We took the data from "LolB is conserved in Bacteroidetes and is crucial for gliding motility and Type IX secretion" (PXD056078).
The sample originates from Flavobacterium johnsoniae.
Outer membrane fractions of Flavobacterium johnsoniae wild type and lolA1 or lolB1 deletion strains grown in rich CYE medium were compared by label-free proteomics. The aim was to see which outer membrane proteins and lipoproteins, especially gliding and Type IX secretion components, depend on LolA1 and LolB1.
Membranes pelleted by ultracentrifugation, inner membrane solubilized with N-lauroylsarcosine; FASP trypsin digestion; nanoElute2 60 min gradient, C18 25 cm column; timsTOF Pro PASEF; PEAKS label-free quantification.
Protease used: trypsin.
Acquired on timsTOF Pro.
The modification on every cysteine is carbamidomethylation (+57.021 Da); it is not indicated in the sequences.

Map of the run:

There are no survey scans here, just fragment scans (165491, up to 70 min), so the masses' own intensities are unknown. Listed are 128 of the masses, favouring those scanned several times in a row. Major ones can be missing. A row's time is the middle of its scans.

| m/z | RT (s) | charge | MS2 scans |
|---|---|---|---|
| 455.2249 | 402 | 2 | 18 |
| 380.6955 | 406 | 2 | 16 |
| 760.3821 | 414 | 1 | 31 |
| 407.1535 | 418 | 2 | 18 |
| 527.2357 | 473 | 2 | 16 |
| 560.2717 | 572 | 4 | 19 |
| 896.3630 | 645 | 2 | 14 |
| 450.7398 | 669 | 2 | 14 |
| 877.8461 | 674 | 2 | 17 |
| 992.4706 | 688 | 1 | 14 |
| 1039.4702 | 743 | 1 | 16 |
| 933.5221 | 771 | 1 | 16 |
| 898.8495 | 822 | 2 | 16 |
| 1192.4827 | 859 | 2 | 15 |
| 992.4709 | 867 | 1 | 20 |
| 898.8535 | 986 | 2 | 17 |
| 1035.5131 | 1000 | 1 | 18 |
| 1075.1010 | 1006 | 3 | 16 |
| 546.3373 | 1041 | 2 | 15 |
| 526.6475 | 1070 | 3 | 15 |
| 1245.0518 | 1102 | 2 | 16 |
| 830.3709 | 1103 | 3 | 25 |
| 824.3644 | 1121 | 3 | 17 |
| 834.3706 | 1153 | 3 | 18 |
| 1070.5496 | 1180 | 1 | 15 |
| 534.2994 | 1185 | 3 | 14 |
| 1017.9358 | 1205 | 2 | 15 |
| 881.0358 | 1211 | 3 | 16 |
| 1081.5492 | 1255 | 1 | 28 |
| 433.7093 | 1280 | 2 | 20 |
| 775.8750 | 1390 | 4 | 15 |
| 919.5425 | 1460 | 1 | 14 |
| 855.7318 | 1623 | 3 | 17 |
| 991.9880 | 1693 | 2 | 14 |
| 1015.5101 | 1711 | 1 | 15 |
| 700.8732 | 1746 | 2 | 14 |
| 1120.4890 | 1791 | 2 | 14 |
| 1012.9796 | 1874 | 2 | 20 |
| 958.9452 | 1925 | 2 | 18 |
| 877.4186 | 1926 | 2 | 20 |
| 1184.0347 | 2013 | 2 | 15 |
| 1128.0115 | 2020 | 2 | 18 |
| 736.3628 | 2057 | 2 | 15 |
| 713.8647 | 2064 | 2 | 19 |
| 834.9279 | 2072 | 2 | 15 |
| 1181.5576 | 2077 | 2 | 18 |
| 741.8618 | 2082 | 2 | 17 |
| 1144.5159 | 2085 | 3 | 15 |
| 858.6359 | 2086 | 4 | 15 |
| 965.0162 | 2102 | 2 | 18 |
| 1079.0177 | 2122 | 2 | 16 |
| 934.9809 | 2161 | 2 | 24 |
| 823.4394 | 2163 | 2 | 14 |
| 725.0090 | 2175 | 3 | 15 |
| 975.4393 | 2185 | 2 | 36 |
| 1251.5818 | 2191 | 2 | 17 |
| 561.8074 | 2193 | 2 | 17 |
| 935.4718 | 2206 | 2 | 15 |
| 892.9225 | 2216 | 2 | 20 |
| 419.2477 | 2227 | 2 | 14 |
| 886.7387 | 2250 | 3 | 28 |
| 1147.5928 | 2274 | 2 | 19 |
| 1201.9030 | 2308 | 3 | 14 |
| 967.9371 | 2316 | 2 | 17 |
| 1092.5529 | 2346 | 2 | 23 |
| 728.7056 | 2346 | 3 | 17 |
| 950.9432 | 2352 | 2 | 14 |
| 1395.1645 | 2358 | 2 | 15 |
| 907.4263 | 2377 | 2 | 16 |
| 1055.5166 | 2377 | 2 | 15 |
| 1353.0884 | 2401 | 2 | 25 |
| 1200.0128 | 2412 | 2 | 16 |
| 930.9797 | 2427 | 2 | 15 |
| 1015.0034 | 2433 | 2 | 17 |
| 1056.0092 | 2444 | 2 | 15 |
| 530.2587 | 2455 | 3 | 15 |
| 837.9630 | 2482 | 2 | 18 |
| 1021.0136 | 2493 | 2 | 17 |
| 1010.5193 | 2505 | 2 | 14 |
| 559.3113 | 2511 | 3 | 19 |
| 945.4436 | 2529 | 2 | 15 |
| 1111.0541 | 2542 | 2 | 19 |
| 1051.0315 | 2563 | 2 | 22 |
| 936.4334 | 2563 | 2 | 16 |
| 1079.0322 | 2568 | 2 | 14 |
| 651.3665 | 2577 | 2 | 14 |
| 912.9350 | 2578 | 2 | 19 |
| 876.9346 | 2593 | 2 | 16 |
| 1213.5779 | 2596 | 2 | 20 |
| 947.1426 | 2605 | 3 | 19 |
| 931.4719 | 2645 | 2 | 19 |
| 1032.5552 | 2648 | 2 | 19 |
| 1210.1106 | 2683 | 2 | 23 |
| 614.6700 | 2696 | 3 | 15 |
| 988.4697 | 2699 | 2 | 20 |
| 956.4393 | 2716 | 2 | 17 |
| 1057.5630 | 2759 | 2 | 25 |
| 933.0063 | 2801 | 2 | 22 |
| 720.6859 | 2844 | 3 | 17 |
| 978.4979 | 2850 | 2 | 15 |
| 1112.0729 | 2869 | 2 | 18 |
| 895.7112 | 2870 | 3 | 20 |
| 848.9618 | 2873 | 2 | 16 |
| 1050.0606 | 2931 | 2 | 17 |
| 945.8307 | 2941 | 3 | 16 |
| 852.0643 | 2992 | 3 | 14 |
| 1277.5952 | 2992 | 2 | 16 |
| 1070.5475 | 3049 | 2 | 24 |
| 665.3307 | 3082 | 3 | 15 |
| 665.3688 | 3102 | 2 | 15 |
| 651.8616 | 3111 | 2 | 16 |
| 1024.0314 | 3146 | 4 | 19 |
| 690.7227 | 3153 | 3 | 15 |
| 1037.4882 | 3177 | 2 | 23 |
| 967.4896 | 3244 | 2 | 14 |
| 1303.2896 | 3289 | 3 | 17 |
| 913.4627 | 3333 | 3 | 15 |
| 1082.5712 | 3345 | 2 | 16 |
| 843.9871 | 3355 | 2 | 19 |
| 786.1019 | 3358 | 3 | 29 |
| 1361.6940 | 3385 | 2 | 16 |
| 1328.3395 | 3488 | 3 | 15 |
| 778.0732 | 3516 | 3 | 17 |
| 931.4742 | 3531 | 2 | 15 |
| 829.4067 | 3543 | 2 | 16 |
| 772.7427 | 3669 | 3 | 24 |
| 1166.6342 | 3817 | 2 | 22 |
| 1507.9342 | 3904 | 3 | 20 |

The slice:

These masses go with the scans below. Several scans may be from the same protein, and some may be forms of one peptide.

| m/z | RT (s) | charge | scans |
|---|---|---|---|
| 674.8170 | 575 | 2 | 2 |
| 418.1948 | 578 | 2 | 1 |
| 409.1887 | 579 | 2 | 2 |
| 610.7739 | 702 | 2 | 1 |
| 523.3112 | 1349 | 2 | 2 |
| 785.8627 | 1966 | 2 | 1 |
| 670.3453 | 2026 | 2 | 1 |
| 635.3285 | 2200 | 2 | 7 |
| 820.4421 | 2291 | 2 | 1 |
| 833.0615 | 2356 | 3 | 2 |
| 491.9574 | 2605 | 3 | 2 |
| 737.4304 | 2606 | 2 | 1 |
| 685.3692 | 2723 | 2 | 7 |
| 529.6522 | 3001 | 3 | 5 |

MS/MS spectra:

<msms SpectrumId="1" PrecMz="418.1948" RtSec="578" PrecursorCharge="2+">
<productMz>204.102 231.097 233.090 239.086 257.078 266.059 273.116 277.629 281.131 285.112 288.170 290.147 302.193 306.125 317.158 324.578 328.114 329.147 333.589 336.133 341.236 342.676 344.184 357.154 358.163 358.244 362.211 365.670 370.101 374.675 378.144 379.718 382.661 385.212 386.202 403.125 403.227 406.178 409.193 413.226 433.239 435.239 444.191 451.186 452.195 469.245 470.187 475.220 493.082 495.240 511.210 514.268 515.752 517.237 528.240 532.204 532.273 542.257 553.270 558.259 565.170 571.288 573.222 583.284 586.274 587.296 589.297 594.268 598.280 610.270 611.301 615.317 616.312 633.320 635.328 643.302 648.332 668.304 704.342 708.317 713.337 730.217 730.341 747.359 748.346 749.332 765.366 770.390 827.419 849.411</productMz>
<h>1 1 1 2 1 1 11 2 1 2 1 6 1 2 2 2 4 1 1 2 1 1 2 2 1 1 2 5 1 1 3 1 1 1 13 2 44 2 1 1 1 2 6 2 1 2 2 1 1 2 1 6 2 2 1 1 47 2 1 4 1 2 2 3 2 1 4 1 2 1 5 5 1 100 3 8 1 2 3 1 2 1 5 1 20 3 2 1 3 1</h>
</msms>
Proposed peptide: SDTELDR
ID confidence: 99%
Explained peaks:
int TE	231.097
y(2)-NH3	273.116
y(2)	290.147
y(5)^2+	317.158
int TEL	344.184
int ELD	358.163
y(6)-H2O^2+	365.670
y(6)^2+	374.675
y(3)-H2O	385.212
y(3)-NH3	386.202
y(3)	403.227
precursor-H2O^2+	409.193
y(4)-H2O	514.268
b(5)-H2O	528.240
y(4)	532.273
y(5)-H2O	615.317
y(5)	633.320
y(6)-H2O	730.341
y(6)	748.346

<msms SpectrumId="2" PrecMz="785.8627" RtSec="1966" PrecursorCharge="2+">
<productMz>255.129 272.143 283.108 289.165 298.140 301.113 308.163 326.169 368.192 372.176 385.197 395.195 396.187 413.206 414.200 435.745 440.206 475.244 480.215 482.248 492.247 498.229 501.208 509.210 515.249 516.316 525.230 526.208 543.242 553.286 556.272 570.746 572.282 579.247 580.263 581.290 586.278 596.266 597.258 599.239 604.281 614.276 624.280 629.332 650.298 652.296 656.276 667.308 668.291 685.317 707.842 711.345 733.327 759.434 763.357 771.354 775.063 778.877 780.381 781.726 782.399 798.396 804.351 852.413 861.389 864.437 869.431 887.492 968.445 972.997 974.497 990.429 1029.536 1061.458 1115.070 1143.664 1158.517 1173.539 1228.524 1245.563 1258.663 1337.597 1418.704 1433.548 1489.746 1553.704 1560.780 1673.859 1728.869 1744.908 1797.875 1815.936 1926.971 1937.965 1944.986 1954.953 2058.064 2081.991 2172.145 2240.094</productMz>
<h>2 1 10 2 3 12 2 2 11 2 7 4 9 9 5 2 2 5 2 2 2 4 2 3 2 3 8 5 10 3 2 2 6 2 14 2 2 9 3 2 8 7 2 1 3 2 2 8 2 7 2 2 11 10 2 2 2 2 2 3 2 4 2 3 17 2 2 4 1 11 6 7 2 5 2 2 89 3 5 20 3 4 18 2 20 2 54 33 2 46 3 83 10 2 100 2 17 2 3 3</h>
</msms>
Proposed peptide: [-17.0265]-QTLSPAEQEEWNR
ID confidence: 99%
Explained peaks:
y(2)	289.165
int PAE	298.140
b(3)-H2O	308.163
b(3)	326.169
b(4)-H2O	395.195
b(4)	413.206
y(3)	475.244
b(5)-H2O	492.247
y(9)-H2O^2+	570.746
b(6)	581.290
y(4)-H2O	586.278
y(4)	604.281
y(10)-H2O^2+	614.276
y(5)	733.327
y(6)	861.389
y(7)	990.429
y(8)	1061.458
y(9)	1158.517
y(10)-NH3	1228.524
y(10)	1245.563
Probably co-isolated: EGNIEAAIAACDKQQGSVANAIK, 3+, precursor 786.73. Ions: b(3) 301.113, b(4) 414.200, y(5) 516.316, b(5) 543.242, b(7) 685.317, y(8) 759.434, b(8) 798.396, y(9) 887.492, y(13) 1418.704, y(14) 1489.746, y(15) 1560.780, y(16) 1673.859, y(17) 1744.908, y(18) 1815.936, y(19) 1944.986, y(20) 2058.064

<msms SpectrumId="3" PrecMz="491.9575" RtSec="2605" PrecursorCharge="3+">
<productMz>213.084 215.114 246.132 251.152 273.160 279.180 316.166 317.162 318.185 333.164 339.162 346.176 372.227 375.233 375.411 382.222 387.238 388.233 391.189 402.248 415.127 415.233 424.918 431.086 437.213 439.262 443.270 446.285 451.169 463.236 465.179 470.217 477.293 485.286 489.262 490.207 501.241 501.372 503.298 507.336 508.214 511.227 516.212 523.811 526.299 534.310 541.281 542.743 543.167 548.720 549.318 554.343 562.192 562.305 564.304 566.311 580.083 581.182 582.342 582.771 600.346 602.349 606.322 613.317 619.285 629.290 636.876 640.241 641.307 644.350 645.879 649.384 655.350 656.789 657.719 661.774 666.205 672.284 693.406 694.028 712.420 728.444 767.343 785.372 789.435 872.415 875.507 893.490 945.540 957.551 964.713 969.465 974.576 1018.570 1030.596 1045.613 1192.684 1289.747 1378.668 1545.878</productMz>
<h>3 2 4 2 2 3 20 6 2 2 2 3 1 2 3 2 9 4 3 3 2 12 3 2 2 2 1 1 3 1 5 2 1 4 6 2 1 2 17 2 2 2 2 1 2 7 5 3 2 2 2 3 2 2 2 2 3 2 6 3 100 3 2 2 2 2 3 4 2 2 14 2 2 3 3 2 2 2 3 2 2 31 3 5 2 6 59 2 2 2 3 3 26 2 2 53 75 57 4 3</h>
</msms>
Proposed peptide: AIPFAVFKPTGLGR
ID confidence: 99%
Explained peaks:
y(2)-NH3	215.114
int PFA	316.166
y(4)	402.248
int PFAV	415.233
b(9)-H2O^2+	477.293
y(5)-H2O	485.286
y(5)	503.298
int PFAVF	562.305
y(6)-H2O	582.342
y(6)	600.346
y(13)-NH3^2+	693.406
y(7)	728.444
y(8)	875.507
y(9)-NH3	957.551
y(9)	974.576
y(10)	1045.613
y(11)	1192.684
y(12)	1289.747

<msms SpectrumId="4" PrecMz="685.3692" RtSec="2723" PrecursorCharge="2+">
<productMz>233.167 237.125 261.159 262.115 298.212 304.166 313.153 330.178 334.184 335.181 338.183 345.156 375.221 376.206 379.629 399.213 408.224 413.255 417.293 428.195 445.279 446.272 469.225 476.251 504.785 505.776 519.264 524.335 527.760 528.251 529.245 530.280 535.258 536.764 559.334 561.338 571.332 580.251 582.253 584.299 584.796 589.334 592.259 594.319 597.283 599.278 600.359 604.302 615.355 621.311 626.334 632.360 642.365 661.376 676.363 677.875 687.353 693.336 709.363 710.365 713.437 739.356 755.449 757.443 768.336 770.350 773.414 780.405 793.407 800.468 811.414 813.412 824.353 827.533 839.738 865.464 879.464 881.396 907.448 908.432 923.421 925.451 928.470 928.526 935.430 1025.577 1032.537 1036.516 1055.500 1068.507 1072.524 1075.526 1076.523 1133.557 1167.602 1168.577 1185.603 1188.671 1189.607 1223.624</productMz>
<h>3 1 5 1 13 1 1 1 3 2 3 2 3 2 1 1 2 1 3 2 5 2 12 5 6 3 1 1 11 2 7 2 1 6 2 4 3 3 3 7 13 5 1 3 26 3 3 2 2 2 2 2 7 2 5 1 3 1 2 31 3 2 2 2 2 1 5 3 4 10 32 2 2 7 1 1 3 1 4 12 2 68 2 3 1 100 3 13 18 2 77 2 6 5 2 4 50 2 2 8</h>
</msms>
Proposed peptide: AIIFNTLQMYR
ID confidence: 99%
Explained peaks:
int IF-CO	233.167
int IF	261.159
b(3)	298.212
y(2)	338.183
b(4)	445.279
y(3)	469.225
int IFNT	476.251
y(8)-H2O^2+	527.760
y(8)-NH3^2+	528.251
y(8)^2+	536.764
b(5)	559.334
y(4)-NH3	580.251
y(9)-H2O^2+	584.299
y(9)-NH3^2+	584.796
y(4)	597.283
b(6)-H2O	642.365
precursor-H2O^2+	676.363
y(5)-NH3	693.336
y(5)	710.365
b(7)-H2O	755.449
y(6)-H2O	793.407
y(6)	811.414
y(7)-H2O	907.448
y(7)-NH3	908.432
y(7)	925.451
b(9)	1032.537
y(8)-NH3	1055.500
y(8)	1072.524
y(9)-H2O	1167.602
y(9)-NH3	1168.577
y(9)	1185.603

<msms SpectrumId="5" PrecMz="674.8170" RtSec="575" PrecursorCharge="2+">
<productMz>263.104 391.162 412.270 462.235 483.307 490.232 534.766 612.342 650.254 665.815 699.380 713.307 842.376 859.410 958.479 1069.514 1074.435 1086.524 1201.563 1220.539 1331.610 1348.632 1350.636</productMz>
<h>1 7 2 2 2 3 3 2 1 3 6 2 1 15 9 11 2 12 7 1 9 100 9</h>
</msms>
Proposed peptide: FDQVCSEAHKK
ID confidence: 99%
Explained peaks:
b(2)	263.104
b(3)	391.162
y(3)	412.270
a(4)	462.235
y(4)	483.307
b(4)	490.232
y(9)-H2O^2+	534.766
y(5)	612.342
b(5)	650.254
precursor-H2O^2+	665.815
y(6)	699.380
y(7)-NH3	842.376
y(7)	859.410
y(8)	958.479
y(9)-NH3	1069.514
b(9)	1074.435
y(9)	1086.524
y(10)	1201.563
precursor	1348.632

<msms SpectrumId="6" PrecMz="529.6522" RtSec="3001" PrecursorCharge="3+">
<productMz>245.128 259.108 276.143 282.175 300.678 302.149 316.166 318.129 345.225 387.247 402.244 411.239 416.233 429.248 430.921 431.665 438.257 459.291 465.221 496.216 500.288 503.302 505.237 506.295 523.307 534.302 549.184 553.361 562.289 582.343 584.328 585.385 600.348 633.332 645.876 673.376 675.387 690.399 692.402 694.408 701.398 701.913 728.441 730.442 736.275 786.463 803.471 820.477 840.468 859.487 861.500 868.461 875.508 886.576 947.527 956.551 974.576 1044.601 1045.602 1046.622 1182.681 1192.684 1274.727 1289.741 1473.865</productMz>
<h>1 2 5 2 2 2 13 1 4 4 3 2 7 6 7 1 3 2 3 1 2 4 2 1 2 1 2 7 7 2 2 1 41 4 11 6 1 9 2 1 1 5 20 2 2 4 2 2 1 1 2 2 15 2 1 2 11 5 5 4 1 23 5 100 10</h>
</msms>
Compared with scan 3, the neutral mass is about 113.08 Da heavier. Recurring here: scan 3's y(5), y(6), y(7), y(8), y(9), y(10), y(11) and y(12).
Proposed peptide: LAIPFAVFKPTGLGR
ID confidence: 99%
Explained peaks:
int PF	245.128
y(6)^2+	300.678
int PFA	316.166
y(3)	345.225
y(4)	402.244
y(8)-H2O^2+	429.248
y(8)^2+	438.257
y(5)	503.302
y(10)^2+	523.307
y(6)-H2O	582.343
y(6)	600.348
int PFAVFK	690.399
y(13)^2+	701.913
y(7)	728.441
y(8)	875.508
y(9)-H2O	956.551
y(9)	974.576
y(10)	1045.602
y(11)	1192.684
y(12)	1289.741
y(14)	1473.865

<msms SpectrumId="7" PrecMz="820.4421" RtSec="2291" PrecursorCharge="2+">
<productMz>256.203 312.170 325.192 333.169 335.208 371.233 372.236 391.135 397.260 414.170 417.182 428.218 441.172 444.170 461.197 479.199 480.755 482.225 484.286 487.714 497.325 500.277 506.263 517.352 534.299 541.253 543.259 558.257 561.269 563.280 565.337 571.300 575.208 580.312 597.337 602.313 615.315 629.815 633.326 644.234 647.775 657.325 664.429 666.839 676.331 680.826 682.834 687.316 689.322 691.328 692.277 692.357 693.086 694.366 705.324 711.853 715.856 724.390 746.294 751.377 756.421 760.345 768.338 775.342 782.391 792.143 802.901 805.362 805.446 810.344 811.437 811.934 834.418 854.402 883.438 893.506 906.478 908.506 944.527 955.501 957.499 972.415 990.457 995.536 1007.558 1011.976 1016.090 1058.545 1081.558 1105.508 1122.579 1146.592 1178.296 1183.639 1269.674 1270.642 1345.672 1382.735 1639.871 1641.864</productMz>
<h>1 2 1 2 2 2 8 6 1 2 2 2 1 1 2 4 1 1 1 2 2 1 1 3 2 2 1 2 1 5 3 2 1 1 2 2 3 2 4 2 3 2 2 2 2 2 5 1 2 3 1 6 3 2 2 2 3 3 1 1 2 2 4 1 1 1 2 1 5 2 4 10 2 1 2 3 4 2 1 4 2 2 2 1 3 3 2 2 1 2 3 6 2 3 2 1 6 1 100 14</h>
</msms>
Proposed peptide: EKIFDNTQVAFSLK
ID confidence: 90%
Explained peaks:
b(3)	371.233
y(5)	565.337
b(5)-H2O	615.315
b(5)	633.326
precursor-H2O^2+	811.437
precursor-NH3^2+	811.934
y(8)	893.506
y(9)	1007.558
y(10)	1122.579
b(10)	1146.592
y(12)	1382.735
precursor	1639.871

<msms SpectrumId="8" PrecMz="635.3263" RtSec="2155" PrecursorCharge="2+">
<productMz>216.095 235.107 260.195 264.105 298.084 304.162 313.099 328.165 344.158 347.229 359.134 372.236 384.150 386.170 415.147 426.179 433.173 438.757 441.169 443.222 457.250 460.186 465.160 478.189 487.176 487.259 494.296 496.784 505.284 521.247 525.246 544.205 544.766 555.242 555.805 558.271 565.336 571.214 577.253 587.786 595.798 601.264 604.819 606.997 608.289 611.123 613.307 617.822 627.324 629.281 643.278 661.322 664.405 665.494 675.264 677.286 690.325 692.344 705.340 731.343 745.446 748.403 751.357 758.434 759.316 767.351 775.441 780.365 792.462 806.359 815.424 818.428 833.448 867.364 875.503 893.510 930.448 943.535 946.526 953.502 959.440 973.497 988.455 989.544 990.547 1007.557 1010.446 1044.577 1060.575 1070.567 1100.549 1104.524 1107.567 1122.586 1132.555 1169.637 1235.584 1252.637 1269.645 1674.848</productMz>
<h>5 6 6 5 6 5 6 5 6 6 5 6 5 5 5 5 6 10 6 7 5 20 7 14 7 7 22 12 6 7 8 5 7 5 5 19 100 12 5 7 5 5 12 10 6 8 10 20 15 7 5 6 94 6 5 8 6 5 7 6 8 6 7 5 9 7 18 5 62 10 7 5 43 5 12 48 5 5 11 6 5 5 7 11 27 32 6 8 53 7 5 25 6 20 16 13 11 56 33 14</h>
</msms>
Compared with scan 7, the neutral mass is about 370.23 Da lighter. Recurring here: that scan's y(5), y(8), y(9) and y(10).
Proposed peptide: FDNTQVAFSLK
ID confidence: 99%
Explained peaks:
a(2)	235.107
y(2)	260.195
int NTQ	344.158
y(3)	347.229
b(3)-H2O	359.134
int NTQV	443.222
b(4)-H2O	460.186
b(4)	478.189
y(4)	494.296
y(5)	565.336
y(6)	664.405
b(7)-NH3	759.316
y(7)-NH3	775.441
y(7)	792.462
y(8)-H2O	875.503
y(8)	893.510
y(9)-H2O	989.544
y(9)	1007.557
b(9)	1010.446
y(10)	1122.586
precursor	1269.645

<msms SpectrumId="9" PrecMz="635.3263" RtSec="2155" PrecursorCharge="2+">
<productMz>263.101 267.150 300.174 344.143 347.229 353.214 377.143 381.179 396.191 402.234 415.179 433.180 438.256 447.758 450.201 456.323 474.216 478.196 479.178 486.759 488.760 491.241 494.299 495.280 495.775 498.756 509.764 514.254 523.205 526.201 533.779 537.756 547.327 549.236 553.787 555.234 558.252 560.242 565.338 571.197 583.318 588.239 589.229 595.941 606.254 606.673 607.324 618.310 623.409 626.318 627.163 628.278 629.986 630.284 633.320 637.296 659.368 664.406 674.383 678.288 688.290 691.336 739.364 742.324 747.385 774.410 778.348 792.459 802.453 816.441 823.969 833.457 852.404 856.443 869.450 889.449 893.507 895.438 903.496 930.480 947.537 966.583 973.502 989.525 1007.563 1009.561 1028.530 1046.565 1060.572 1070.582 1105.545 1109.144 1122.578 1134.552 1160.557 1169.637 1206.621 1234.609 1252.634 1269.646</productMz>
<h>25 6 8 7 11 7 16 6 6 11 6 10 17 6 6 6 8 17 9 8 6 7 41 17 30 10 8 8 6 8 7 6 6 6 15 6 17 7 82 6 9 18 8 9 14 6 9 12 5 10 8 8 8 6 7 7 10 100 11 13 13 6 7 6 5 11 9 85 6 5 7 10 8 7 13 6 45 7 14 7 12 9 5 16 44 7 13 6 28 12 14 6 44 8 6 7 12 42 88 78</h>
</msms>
Same precursor as scan 8 and at about the same time. The peaks in common include scan 8's y(3), y(4), y(5), y(6), y(7), y(8), y(9) and y(10).
Proposed peptide: FDNTQVAFSLK
ID confidence: 99%
Explained peaks:
b(2)	263.101
y(3)	347.229
b(3)	377.143
y(8)-H2O^2+	438.256
a(4)	450.201
b(4)	478.196
y(4)	494.299
y(9)-H2O^2+	495.280
y(9)-NH3^2+	495.775
y(5)-H2O	547.327
y(5)	565.338
b(5)-H2O	588.239
b(5)-NH3	589.229
b(5)	606.254
precursor-H2O^2+	626.318
y(6)	664.406
b(6)-NH3	688.290
y(7)	792.459
y(8)	893.507
y(9)-H2O	989.525
y(9)	1007.563
b(10)-H2O	1105.545
y(10)	1122.578
precursor	1269.646

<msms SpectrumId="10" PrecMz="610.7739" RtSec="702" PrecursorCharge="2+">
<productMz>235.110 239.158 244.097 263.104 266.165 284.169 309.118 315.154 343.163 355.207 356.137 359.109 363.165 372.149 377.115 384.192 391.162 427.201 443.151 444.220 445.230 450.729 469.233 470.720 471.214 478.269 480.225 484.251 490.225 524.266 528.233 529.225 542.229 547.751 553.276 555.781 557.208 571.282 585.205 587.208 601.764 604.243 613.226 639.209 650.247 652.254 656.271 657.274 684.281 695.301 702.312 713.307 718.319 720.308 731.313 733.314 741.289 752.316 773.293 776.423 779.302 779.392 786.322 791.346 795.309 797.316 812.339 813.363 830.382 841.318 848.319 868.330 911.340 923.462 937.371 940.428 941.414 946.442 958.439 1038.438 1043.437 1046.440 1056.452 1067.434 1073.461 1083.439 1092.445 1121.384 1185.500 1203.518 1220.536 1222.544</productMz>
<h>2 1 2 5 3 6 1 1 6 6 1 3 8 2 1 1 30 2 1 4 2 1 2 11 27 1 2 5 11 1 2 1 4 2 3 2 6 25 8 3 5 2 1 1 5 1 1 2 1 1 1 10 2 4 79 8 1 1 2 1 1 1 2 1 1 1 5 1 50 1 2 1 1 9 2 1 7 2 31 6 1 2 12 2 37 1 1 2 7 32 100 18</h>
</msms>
Against scan 5, the neutral mass is about 128.09 Da lighter. The peaks in common include that scan's b(2), b(3) and b(4). Moved by the same mass: that scan's y(5) to 484.251 (y(4) here), y(6) to 571.282 (y(5) here), y(7) to 731.313 (y(6) here), y(8) to 830.382 (y(7) here), y(9) to 958.439 (y(8) here).
Proposed peptide: FDQVCSEAHK
ID confidence: 99%
Explained peaks:
a(2)	235.110
b(2)	263.104
y(2)	284.169
int DQV	343.163
y(3)	355.207
a(3)	363.165
int CSE	377.115
b(3)	391.162
y(8)-H2O^2+	470.720
y(8)-NH3^2+	471.214
y(4)	484.251
b(4)	490.225
y(9)-H2O^2+	528.233
y(5)-H2O	553.276
y(5)	571.282
precursor-H2O^2+	601.764
y(6)-H2O	713.307
y(6)	731.313
y(7)-NH3	813.363
y(7)	830.382
b(7)-H2O	848.319
b(8)	937.371
y(8)-H2O	940.428
y(8)-NH3	941.414
y(8)	958.439
y(9)-NH3	1056.452
y(9)	1073.461
precursor	1220.536

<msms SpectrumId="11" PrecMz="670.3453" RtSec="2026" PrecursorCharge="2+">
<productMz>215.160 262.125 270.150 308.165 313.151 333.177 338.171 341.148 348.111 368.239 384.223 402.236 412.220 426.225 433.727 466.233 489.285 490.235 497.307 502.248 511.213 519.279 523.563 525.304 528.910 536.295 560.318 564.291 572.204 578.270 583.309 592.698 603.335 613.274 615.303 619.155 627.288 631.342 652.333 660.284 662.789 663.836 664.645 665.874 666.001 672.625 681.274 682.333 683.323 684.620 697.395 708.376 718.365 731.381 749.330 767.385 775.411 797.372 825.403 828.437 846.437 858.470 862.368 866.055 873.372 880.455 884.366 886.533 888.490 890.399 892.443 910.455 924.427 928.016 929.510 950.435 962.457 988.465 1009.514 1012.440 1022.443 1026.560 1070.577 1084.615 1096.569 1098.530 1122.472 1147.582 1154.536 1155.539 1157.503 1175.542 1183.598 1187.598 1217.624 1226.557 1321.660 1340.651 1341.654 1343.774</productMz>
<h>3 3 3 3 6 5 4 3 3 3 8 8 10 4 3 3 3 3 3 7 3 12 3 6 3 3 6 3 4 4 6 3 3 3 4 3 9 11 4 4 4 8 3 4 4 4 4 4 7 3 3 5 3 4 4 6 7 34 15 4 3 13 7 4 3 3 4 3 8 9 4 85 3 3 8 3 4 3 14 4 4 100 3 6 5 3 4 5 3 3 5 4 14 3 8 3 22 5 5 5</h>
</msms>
Proposed peptide: GVSSVLDYSVEGK
ID confidence: 99%
Explained peaks:
b(4)-H2O	313.151
y(3)	333.177
b(5)-H2O	412.220
y(5)-NH3	502.248
y(5)	519.279
b(6)-H2O	525.304
y(6)	682.333
y(7)	797.372
y(8)-H2O	892.443
y(8)	910.455
y(9)	1009.514
y(10)	1096.569
b(12)-H2O	1175.542
y(11)	1183.598

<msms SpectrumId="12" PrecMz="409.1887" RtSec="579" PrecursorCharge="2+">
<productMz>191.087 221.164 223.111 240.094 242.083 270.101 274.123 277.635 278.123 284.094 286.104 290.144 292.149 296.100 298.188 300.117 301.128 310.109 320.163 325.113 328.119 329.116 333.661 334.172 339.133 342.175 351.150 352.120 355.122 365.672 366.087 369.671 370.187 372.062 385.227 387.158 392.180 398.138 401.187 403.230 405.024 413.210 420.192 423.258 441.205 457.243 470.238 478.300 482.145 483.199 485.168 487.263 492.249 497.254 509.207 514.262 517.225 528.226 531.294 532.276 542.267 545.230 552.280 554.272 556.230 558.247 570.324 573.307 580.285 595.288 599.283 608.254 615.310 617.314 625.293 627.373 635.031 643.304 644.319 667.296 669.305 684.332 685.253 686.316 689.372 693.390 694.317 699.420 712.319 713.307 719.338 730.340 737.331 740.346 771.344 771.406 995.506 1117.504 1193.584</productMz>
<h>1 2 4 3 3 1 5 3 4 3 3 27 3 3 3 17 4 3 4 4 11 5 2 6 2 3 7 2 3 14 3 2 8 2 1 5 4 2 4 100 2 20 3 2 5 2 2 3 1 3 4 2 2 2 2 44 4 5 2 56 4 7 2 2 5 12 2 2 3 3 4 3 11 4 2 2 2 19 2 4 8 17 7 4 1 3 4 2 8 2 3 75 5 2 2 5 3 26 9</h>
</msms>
Relative to scan 1, this peptide measures about 18.01 Da lighter. Shared peaks include scan 1's y(2), y(3) and y(4). Moved by the same mass, divided by the ion's charge: that scan's y(5) to 615.310, y(6) to 730.340, y(6)^2+ to 365.672.
Proposed peptide: SDT[-18.0106]ELDR
ID confidence: 50%
Also possible: SD[-18.0106]TELDR, 30%; SDTE[-18.0106]LDR, 10%
The doubt is over which residue is modified.
Explained peaks under the best match:
b(3)	286.104
y(2)	290.144
y(6)^2+	365.672
y(3)-H2O	385.227
y(3)	403.230
y(4)-H2O	514.262
b(5)	528.226
y(4)	532.276
y(5)	615.310
y(6)-H2O	712.319
y(6)-NH3	713.307
y(6)	730.340

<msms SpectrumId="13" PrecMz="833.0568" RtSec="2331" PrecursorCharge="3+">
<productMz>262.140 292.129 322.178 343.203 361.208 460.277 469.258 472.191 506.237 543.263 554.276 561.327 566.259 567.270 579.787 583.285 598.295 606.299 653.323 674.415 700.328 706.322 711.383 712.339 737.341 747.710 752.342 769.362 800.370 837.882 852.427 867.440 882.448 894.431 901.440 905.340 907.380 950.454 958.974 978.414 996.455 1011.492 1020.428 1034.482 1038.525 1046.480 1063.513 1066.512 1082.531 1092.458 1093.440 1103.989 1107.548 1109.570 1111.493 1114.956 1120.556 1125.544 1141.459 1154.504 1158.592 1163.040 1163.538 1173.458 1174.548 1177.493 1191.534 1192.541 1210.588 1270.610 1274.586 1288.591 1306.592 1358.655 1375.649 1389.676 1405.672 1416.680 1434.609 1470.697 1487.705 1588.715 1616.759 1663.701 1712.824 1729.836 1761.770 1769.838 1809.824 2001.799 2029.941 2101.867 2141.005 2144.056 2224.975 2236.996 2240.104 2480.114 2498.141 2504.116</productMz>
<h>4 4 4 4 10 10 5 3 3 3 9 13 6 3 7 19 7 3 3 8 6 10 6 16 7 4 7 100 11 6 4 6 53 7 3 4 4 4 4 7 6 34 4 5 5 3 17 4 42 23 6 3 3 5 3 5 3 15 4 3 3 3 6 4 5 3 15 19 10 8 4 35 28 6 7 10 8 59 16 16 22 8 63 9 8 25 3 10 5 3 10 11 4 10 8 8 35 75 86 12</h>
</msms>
Proposed peptide: ATVFDHFCGGVNENDCLTVVDK
ID confidence: 90%
Explained peaks:
y(2)	262.140
y(3)-H2O	343.203
y(3)	361.208
y(4)	460.277
y(5)	561.327
y(6)	674.415
b(7)-H2O	800.370
b(8)	978.414
y(9)-NH3	1046.480
y(9)	1063.513
b(10)	1092.458
y(20)-NH3^2+	1154.504
y(20)^2+	1163.040
a(11)	1163.538
y(10)-H2O	1174.548
b(11)	1191.534
y(10)	1192.541
y(11)-H2O	1288.591
y(11)	1306.592
y(12)	1405.672
b(13)	1434.609
b(15)	1663.701

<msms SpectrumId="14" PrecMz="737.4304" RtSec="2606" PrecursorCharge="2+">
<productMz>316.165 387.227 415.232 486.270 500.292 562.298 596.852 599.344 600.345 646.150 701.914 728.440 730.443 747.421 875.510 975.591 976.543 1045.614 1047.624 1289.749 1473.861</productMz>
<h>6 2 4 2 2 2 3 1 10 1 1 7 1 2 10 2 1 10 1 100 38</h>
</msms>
Same neutral mass as scan 3, in a different charge state and at about the same time. Shared peaks include that scan's y(6), y(7), y(8), y(10) and y(12).
Proposed peptide: AIPFAVFKPTGLGR
ID confidence: 99%
Explained peaks:
int PFA	316.165
int PFAV	415.232
y(5)-NH3	486.270
b(5)	500.292
y(11)^2+	596.852
y(6)	600.345
y(13)^2+	701.914
y(7)	728.440
y(8)	875.510
y(10)	1045.614
y(12)	1289.749
precursor	1473.861

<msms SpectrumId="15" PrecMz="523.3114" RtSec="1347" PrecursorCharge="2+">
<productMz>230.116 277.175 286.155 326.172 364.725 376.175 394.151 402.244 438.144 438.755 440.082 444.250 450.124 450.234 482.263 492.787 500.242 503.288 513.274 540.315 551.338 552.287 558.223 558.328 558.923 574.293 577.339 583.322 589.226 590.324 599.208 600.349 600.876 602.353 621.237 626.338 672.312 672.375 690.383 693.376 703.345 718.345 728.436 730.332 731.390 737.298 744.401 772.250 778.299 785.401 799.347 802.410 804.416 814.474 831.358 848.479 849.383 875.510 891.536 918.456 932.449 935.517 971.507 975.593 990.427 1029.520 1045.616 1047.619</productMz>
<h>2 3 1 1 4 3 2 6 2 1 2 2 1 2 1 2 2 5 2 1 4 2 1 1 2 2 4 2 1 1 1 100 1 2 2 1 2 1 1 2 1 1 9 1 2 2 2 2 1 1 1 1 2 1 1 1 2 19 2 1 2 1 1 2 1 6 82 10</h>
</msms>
Against scan 14, the neutral mass is about 428.24 Da lighter. Shared peaks include that scan's y(6), y(7) and y(8).
Proposed peptide: AVFKPTGLGR
ID confidence: 99%
Explained peaks:
y(7)^2+	364.725
y(4)	402.244
y(5)	503.288
y(6)-NH3	583.322
y(6)	600.349
y(7)	728.436
b(8)	814.474
y(8)	875.510
precursor	1045.616

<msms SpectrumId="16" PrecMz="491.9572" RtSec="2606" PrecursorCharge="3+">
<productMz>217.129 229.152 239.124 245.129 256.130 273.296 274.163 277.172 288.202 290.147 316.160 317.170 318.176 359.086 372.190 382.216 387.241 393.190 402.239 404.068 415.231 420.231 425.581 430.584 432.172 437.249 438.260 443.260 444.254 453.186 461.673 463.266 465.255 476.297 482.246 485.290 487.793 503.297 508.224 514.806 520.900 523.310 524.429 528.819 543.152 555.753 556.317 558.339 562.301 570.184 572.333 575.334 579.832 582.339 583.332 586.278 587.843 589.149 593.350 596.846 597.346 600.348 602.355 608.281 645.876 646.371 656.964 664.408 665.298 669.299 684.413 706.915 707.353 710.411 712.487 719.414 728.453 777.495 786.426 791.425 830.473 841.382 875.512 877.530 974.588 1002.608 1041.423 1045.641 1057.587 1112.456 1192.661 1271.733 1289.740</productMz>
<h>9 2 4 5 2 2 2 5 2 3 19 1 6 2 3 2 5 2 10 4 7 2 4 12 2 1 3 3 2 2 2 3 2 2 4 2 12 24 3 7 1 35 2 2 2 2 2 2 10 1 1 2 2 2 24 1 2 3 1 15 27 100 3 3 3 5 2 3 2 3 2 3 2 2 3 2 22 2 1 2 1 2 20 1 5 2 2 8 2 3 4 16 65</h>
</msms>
The same precursor as scan 3 and at about the same time. The peaks in common include that scan's y(4), y(5), y(6), y(7), y(8), y(9) and y(12).
Proposed peptide: AIPFAVFKPTGLGR
ID confidence: 99%
Explained peaks:
int PF	245.129
int PTG	256.130
y(4)	402.239
y(12)^3+	430.584
y(8)^2+	438.260
y(5)-H2O	485.290
y(9)^2+	487.793
y(5)	503.297
y(10)-NH3^2+	514.806
y(10)^2+	523.310
b(11)-H2O^2+	556.317
int PFAVF	562.301
y(6)-H2O	582.339
y(11)-H2O^2+	587.843
y(11)^2+	596.846
y(6)	600.348
y(7)	728.453
y(8)	875.512
y(9)	974.588
y(12)-H2O	1271.733
y(12)	1289.740

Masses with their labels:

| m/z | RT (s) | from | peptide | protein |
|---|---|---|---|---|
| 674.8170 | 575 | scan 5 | FDQVCSEAHKK | L-proline dehydrogenase (A0A1M6TKJ6) |
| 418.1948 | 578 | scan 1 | SDTELDR | L-proline dehydrogenase (A0A1M6TKJ6) |
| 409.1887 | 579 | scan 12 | SDT[-18.0106]ELDR (site uncertain) | L-proline dehydrogenase (A0A1M6TKJ6) |
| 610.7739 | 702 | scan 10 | FDQVCSEAHK | L-proline dehydrogenase (A0A1M6TKJ6) |
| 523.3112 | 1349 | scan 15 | AVFKPTGLGR | L-proline dehydrogenase (A0A1M6TKJ6) |
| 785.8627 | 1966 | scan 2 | [-17.0265]-QTLSPAEQEEWNR | L-proline dehydrogenase (A0A1M6TKJ6) |
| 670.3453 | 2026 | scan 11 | GVSSVLDYSVEGK | L-proline dehydrogenase (A0A1M6TKJ6) |
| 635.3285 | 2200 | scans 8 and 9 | FDNTQVAFSLK | L-proline dehydrogenase (A0A1M6TKJ6) |
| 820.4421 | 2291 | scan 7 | EKIFDNTQVAFSLK | L-proline dehydrogenase (A0A1M6TKJ6) |
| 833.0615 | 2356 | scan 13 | ATVFDHFCGGVNENDCLTVVDK | L-proline dehydrogenase (A0A1M6TKJ6) |
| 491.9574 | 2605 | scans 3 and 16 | AIPFAVFKPTGLGR | L-proline dehydrogenase (A0A1M6TKJ6) |
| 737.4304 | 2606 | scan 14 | AIPFAVFKPTGLGR | L-proline dehydrogenase (A0A1M6TKJ6) |
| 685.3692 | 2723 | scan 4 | AIIFNTLQMYR | L-proline dehydrogenase (A0A1M6TKJ6) |
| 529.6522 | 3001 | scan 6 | LAIPFAVFKPTGLGR | L-proline dehydrogenase (A0A1M6TKJ6) |

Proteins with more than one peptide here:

- Scans 1, 2, 3, 4, 5, 6, 7, 8, 9, 10, 11, 12, 13, 14, 15 and 16: 12 peptides of L-proline dehydrogenase (SAMN05444388_11539, A0A1M6TKJ6). These scans cover residues 2-22, 59-80, 85-97, 121-135, 146-158, 163-173 and 206-216 of its 389 residues.